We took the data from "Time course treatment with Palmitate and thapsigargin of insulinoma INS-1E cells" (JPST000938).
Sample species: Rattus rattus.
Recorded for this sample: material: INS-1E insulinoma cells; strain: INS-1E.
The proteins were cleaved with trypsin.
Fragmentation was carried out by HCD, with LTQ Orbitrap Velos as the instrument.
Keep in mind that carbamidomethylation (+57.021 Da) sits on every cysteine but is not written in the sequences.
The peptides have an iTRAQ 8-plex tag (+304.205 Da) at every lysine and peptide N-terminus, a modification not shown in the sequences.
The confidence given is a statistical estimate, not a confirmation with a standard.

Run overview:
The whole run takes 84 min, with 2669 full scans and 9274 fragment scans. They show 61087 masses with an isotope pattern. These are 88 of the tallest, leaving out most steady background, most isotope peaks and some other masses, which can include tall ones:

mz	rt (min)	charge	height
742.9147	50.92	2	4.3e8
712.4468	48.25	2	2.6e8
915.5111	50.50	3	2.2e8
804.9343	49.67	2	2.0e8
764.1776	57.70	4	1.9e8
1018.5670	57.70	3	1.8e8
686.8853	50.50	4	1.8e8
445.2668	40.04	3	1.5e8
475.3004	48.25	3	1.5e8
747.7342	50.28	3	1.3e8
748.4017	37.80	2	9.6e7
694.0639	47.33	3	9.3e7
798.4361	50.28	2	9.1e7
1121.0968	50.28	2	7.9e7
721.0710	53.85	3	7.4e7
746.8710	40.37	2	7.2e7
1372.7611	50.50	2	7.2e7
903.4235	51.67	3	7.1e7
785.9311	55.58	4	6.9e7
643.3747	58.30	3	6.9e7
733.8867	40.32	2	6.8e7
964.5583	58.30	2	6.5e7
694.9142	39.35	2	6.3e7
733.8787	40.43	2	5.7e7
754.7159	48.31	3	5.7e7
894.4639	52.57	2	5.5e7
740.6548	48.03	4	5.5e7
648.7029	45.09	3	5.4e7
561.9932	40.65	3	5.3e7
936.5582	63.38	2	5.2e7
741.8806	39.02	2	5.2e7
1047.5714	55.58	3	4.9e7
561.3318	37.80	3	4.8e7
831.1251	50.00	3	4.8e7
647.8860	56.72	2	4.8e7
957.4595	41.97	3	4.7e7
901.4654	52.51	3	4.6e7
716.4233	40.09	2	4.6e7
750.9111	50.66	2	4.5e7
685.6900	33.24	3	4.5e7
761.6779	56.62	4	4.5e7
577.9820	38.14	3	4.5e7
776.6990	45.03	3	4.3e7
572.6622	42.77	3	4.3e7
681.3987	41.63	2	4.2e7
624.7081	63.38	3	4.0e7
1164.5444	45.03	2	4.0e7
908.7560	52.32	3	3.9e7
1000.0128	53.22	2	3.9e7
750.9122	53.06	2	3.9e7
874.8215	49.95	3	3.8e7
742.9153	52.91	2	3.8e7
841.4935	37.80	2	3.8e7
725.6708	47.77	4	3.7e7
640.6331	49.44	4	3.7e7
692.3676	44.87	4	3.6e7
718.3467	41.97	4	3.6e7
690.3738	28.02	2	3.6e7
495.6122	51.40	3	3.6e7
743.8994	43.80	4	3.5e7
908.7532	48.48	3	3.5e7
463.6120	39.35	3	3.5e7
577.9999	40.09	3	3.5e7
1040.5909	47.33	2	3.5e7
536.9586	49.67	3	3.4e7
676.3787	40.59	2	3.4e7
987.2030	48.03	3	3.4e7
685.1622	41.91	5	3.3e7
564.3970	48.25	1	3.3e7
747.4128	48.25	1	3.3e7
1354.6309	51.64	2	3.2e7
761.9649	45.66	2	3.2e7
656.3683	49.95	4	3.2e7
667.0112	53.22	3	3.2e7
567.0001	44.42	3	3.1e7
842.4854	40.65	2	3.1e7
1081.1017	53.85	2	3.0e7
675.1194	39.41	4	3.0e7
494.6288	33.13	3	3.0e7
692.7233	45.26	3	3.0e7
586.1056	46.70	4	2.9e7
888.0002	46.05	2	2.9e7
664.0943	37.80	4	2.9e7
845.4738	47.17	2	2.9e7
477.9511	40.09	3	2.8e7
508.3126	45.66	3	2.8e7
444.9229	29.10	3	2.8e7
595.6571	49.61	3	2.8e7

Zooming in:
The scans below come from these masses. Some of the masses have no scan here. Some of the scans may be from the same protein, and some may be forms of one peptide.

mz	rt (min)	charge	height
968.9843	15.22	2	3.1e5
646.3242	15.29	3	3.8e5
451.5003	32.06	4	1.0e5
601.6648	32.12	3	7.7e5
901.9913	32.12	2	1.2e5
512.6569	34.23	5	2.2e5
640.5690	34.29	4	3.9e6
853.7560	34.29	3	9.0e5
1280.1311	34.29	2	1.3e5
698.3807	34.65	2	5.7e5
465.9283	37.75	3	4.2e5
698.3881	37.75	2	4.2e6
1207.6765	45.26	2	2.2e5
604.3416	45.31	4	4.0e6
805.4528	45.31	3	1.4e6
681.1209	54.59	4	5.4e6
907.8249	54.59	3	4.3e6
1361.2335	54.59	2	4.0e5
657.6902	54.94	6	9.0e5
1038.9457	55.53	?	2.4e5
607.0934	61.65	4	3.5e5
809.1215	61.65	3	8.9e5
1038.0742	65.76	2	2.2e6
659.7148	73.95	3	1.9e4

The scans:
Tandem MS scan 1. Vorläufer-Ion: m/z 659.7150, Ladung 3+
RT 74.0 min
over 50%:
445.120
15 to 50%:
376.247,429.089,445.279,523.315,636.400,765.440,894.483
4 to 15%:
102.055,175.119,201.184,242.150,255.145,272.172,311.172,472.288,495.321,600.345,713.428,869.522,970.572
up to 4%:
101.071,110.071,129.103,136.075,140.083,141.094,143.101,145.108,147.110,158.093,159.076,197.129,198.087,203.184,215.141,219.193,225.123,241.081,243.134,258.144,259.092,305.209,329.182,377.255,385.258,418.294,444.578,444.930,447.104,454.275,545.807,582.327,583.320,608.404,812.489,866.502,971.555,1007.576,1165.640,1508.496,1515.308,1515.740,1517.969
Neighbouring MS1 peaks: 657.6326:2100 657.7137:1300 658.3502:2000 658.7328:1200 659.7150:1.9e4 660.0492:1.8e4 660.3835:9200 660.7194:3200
Putative peptide: AFLEELTGVLQSLPR 0.99
From: Serine/threonine-protein kinase 11-interacting protein (Stk11ip, A0A8I6AVQ2, Rattus norvegicus)
Explained peaks:
523.315: b2+
376.247: b1+
636.400: b3+
765.440: b4+
894.483: b5+
255.145: y2-NH3+
272.172: y2+
713.428: y6+
102.055: immonium E
869.522: y8+
175.119: y1+
495.321: a2+
472.288: y4+
600.345: y5+
970.572: y9+
242.150: int. LQ
311.172: int. LQS-H2O
197.129: int. LT-H2O
259.092: int. EE
608.404: a3+
583.320: y5-NH3+
305.209: tag ion
243.134: int. LE
454.275: y4-H2O+
159.076: int. TG
215.141: int. LT
241.081: int. EE-H2O
812.489: y7+
258.144: int. TGV
385.258: y3+
377.255: b1+ iso1
329.182: int. LQS
582.327: y5-H2O+
158.093: y1-NH3+
866.502: a5+
225.123: int. LE-H2O
1007.576: b6+
1165.640: b8+
101.071: immonium Q

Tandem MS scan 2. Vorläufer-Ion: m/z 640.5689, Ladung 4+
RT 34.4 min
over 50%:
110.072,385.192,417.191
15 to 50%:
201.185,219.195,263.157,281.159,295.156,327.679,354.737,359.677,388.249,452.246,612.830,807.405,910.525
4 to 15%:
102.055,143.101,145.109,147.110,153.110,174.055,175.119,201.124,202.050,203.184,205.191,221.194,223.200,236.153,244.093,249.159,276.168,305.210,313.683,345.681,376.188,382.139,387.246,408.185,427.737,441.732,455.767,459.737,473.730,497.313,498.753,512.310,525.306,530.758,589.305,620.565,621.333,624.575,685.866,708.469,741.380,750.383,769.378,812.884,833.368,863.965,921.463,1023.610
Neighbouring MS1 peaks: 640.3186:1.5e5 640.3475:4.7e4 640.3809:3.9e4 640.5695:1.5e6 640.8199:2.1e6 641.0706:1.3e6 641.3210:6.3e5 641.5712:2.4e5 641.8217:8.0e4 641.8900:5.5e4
Putative peptide: M[Oxidation]HEDINEEW[Dioxidation]ISDKTR 0.90
From: NADH-ubiquinone oxidoreductase 75 kDa subunit, mitochondrial (Ndufs1, Q66HF1, Rattus norvegicus)
Explained peaks:
110.072: immonium H
417.191: b4++
452.246: b1+
354.737: y3++
295.156: b2++
910.525: y5+
612.830: y7-NH3++
807.405: y10++
359.677: b3++
685.866: y8++
175.119: y1+
708.469: y3+
102.055: immonium E
525.306: b2-CH4SO+
750.383: y9++
455.767: y5++
589.305: b2+
201.124: int. IS
530.758: b6++
769.378: b4-CH4SO+
382.139: int. HED
305.210: tag ion
921.463: y12++
512.310: y6++
741.380: y9-H2O++
408.185: b4-H2O++
244.093: int. NE
833.368: b4+
473.730: b5++
621.333: y7++
1023.610: y6+
624.575: precursor-CH4SO++++
276.168: y2+

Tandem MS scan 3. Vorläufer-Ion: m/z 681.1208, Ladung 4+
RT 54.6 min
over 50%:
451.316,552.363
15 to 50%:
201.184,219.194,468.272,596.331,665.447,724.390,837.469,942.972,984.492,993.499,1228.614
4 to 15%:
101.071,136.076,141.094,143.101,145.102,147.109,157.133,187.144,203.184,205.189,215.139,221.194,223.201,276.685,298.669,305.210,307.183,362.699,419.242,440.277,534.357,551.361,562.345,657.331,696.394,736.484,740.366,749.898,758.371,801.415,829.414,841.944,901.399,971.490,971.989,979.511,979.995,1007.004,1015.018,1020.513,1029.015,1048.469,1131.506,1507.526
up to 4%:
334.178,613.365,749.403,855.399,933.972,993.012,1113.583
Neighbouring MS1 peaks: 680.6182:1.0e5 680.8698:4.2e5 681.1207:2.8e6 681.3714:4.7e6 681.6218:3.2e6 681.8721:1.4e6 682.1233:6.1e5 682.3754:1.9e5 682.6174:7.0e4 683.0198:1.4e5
Putative peptide: YQQLFEDIRGQSDTAITK 0.99
From: DNA replication licensing factor MCM4 (Mcm4, A6JSR9, Rattus norvegicus)
Explained peaks:
552.363: y2+
451.316: y1+
468.272: b1+
724.390: b3+
942.972: b13++
596.331: b2+
665.447: y3+
984.492: b14-H2O++
837.469: b4+
993.499: b14++
1228.614: b7+
1029.015: b15++
276.685: y2++
305.210: tag ion
101.071: immonium Q
440.277: a1+
841.944: b11++
136.076: immonium Y
696.394: a3+
215.139: int. IT
187.144: int. IT-CO
736.484: y4+
749.898: b9++ iso1
534.357: y2-H2O+
1113.583: b6+
749.403: b9++
933.972: b13-H2O++

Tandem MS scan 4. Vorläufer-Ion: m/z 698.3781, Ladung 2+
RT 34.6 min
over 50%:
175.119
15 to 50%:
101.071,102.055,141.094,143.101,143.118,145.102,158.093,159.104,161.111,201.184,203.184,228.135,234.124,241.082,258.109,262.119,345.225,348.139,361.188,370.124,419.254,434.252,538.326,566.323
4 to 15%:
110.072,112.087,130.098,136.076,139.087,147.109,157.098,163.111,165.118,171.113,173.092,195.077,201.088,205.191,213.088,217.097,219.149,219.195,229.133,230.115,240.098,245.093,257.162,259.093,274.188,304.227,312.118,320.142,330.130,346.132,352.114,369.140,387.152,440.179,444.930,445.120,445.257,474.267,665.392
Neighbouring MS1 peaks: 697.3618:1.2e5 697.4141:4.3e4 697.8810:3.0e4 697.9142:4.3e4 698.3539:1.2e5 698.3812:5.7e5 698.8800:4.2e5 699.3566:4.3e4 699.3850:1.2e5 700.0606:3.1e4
Putative peptide: NFVQEEAVR 0.99
From: Centrosomal protein of 97 kDa (Cep97, D4AC95, Rattus norvegicus)
Explained peaks:
175.119: y1+
419.254: b1+
158.093: y1-NH3+
566.323: b2+
102.055: immonium E
538.326: a2+
345.225: y3+
101.071: immonium Q
257.162: y2-NH3+
387.152: int. QEE
474.267: y4+
369.140: int. QEE-H2O
112.087: immonium R-NH3
330.130: int. EEA
312.118: int. EEA-H2O
665.392: b3+
274.188: y2+

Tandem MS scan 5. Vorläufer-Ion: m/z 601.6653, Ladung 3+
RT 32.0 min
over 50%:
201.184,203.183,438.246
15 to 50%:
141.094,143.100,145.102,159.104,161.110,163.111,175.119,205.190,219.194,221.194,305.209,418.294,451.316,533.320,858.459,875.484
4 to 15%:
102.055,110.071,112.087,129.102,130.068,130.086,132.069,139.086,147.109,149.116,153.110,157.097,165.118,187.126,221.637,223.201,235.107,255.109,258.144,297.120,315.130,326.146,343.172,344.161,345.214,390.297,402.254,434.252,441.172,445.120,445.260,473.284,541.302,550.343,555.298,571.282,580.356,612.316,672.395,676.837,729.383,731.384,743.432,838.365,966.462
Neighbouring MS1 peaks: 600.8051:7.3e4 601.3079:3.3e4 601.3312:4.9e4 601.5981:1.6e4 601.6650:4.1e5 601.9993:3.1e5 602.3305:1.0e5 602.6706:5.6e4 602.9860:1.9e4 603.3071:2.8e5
Putative peptide: IDRADFSNEK 0.99
From: Acylphosphatase-2 (Acyp2, P35745, Rattus norvegicus)
Explained peaks:
438.246: b5++
533.320: b2+
418.294: b1+
875.484: b5+
858.459: b5-NH3+
451.316: y1+
305.209: tag ion
345.214: b3++
612.316: b8++
343.172: int. DRA
672.395: b3-NH3+
102.055: immonium E
555.298: b7++
743.432: b4-NH3+
112.087: immonium R-NH3
390.297: a1+
676.837: b9++
580.356: y2+

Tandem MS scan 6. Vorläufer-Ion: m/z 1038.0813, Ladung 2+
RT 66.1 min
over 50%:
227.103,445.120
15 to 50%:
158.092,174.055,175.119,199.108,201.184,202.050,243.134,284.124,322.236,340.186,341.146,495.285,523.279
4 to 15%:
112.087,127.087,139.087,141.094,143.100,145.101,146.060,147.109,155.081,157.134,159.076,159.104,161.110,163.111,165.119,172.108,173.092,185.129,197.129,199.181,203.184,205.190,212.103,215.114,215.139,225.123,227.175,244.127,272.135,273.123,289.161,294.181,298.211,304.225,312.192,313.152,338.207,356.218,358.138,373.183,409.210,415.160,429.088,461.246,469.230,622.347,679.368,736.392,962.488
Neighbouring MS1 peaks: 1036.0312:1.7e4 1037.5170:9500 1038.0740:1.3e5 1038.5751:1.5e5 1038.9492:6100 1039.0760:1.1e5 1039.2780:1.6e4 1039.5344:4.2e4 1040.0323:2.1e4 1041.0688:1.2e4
Putative peptide: no reliable match

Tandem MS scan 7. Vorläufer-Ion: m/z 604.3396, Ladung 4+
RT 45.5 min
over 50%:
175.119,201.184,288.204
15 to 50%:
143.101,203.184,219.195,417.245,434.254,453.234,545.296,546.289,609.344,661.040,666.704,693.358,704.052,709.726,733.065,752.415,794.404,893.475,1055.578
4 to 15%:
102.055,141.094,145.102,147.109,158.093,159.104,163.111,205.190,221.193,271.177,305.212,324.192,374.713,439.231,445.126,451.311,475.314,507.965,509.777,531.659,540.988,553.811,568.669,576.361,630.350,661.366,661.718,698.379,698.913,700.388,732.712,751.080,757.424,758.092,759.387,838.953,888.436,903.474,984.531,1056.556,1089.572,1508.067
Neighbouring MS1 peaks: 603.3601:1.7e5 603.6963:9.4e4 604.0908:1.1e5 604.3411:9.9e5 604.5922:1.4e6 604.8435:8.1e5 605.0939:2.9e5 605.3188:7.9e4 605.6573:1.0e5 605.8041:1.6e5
Putative peptide: EGREEIAKVTFEELR 0.99
From: Acetoacetyl-CoA synthetase (Aacs, Q9JMI1, Rattus norvegicus)
Explained peaks:
288.204: y2+
175.119: y1+
794.404: y6+
434.254: b1+
453.234: b5++
893.475: y7+
709.726: b13+++
545.296: b7++
417.245: y3+
661.040: y14+++
1055.578: b13-NH3++
546.289: y4+
693.358: y5+
666.704: b12+++
102.055: immonium E
158.093: y1-NH3+
324.192: b3++
661.366: y14+++ iso1
888.436: b5-NH3+
540.988: b9+++
507.965: b8+++
509.777: b6++
305.212: tag ion
1089.572: b7+
271.177: y2-NH3+
759.387: b4-NH3+
630.350: b3-NH3+
698.913: y9++

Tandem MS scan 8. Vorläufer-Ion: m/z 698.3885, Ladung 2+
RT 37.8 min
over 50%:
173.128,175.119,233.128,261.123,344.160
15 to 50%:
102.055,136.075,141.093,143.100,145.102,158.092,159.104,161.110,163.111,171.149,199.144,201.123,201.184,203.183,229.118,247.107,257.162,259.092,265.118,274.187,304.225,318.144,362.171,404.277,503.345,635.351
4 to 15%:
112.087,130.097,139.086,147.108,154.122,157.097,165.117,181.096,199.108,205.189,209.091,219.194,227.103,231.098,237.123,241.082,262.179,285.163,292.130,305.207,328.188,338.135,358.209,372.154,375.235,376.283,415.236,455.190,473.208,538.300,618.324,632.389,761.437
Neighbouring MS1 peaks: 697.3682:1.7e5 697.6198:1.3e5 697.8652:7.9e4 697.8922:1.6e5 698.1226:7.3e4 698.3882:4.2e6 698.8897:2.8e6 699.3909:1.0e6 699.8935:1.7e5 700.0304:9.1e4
Putative peptide: VVEEPYTVR 0.99
From: Clustered mitochondria protein homolog (Cluh, A0A0U1RRV5, Rattus norvegicus)
Explained peaks:
175.119: y1+
344.160: int. PYT-H2O
136.075: immonium Y
362.171: int. PYT
404.277: b1+
635.351: y5+
158.092: y1-NH3+
102.055: immonium E
503.345: b2+
257.162: y2-NH3+
274.187: y2+
358.209: y3-NH3+
632.389: b3+
375.235: y3+
112.087: immonium R-NH3
376.283: a1+
538.300: y4+
618.324: y5-NH3+
305.207: tag ion
761.437: b4+

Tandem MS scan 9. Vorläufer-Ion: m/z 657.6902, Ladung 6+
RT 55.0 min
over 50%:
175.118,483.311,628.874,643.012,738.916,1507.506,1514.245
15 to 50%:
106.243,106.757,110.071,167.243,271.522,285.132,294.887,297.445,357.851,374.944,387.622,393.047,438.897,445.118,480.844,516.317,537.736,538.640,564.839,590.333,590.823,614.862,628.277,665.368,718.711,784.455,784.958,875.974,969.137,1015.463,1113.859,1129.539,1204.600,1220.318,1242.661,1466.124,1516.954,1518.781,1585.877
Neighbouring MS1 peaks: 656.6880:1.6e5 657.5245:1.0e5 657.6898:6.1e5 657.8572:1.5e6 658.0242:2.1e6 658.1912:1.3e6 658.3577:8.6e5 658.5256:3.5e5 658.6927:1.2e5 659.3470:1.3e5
Putative peptide: no peptide assigned

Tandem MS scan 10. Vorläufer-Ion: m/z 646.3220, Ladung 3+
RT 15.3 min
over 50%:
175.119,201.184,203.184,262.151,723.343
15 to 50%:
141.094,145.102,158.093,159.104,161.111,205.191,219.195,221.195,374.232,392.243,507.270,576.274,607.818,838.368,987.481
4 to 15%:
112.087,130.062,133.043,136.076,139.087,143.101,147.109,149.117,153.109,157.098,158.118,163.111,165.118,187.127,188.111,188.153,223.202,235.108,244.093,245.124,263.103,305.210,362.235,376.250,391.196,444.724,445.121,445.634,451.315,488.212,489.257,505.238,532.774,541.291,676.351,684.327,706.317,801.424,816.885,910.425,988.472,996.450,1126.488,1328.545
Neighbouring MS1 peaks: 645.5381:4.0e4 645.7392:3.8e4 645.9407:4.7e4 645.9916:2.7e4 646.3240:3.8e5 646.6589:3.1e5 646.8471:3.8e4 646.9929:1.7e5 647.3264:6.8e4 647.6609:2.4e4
Putative peptide: SDCKDFANESR 0.99
From: Heat shock protein 75 kDa, mitochondrial (Trap1, Q5XHZ0, Rattus norvegicus)
Explained peaks:
262.151: y2+
723.343: y6+
175.119: y1+
507.270: b2+
838.368: y7+
158.093: y1-NH3+
576.274: y5+
392.243: b1+
607.818: b5++
505.238: y4+
305.210: tag ion
112.087: immonium R-NH3
245.124: y2-NH3+
488.212: y4-NH3+
391.196: y3+
489.257: b2-H2O+
133.043: immonium C(cam)
706.317: y6-NH3+

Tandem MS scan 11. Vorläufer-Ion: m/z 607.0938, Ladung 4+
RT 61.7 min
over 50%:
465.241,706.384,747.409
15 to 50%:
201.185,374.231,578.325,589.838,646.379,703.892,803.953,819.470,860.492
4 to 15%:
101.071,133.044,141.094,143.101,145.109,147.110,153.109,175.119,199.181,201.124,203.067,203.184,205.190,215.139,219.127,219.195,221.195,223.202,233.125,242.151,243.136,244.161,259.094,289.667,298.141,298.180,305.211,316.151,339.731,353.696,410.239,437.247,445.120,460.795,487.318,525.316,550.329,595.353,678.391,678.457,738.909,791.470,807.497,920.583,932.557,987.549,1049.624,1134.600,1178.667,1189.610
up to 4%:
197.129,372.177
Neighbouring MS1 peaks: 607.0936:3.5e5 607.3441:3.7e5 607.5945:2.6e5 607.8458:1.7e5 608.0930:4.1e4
Putative peptide: CLQLLSDLEELEAKR 0.99
From: Vacuolar ATPase assembly protein VMA22 (Ccdc115, F7FFC1, Rattus norvegicus)
Explained peaks:
465.241: b1+
706.384: b3+
747.409: y10++
578.325: b2+
819.470: b4+
646.379: y8++
803.953: y11++
589.838: y7++
703.892: y9++
860.492: y12++
525.316: y6++
175.119: y1+
242.151: int. LQ
460.795: y5++
316.151: int. LSD
101.071: immonium Q
550.329: a2+
920.583: y5+
437.247: a1+
807.497: y4+
1049.624: y6+
678.457: y3+
1178.667: y7+
305.211: tag ion
201.124: int. LS
678.391: a3+
298.141: int. LSD-H2O
339.731: y3++
243.136: int. LE
791.470: a4+
133.044: immonium C(cam)
259.094: int. EE
203.067: int. SD
932.557: b5+
215.139: int. LE-CO
372.177: int. LEE

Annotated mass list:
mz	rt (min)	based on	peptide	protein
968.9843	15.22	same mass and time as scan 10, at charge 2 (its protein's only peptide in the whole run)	SDCKDFANESR	Trap1 (rests on one peptide)
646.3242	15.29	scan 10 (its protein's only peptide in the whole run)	SDCKDFANESR	Trap1 (rests on one peptide)
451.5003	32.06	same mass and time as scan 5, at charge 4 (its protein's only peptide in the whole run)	IDRADFSNEK	Acyp2 (rests on one peptide)
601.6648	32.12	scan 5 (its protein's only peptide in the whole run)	IDRADFSNEK	Acyp2 (rests on one peptide)
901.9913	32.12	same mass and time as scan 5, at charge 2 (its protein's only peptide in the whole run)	IDRADFSNEK	Acyp2 (rests on one peptide)
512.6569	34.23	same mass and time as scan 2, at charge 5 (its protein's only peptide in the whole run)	M[Oxidation]HEDINEEW[Dioxidation]ISDKTR	Ndufs1 (rests on one peptide)
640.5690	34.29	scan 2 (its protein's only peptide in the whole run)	M[Oxidation]HEDINEEW[Dioxidation]ISDKTR	Ndufs1 (rests on one peptide)
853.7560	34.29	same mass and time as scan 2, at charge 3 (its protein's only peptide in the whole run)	M[Oxidation]HEDINEEW[Dioxidation]ISDKTR	Ndufs1 (rests on one peptide)
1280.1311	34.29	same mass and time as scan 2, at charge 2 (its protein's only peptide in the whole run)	M[Oxidation]HEDINEEW[Dioxidation]ISDKTR	Ndufs1 (rests on one peptide)
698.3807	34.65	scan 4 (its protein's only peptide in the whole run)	NFVQEEAVR	Cep97 (rests on one peptide)
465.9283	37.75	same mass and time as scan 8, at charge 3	VVEEPYTVR	Cluh
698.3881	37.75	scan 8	VVEEPYTVR	Cluh
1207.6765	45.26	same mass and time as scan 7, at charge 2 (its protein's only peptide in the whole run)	EGREEIAKVTFEELR	Aacs (rests on one peptide)
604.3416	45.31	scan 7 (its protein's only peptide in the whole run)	EGREEIAKVTFEELR	Aacs (rests on one peptide)
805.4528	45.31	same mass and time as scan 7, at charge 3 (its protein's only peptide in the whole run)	EGREEIAKVTFEELR	Aacs (rests on one peptide)
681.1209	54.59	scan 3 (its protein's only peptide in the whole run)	YQQLFEDIRGQSDTAITK	Mcm4 (rests on one peptide)
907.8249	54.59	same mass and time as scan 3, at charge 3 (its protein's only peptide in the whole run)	YQQLFEDIRGQSDTAITK	Mcm4 (rests on one peptide)
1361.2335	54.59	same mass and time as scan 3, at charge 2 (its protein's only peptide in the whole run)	YQQLFEDIRGQSDTAITK	Mcm4 (rests on one peptide)
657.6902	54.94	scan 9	not assigned	-
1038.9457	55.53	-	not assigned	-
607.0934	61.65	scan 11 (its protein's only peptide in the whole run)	CLQLLSDLEELEAKR	Ccdc115 (rests on one peptide)
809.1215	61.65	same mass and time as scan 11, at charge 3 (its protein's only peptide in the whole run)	CLQLLSDLEELEAKR	Ccdc115 (rests on one peptide)
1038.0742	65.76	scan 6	not assigned	-
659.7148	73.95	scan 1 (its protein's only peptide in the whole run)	AFLEELTGVLQSLPR	Stk11ip (rests on one peptide)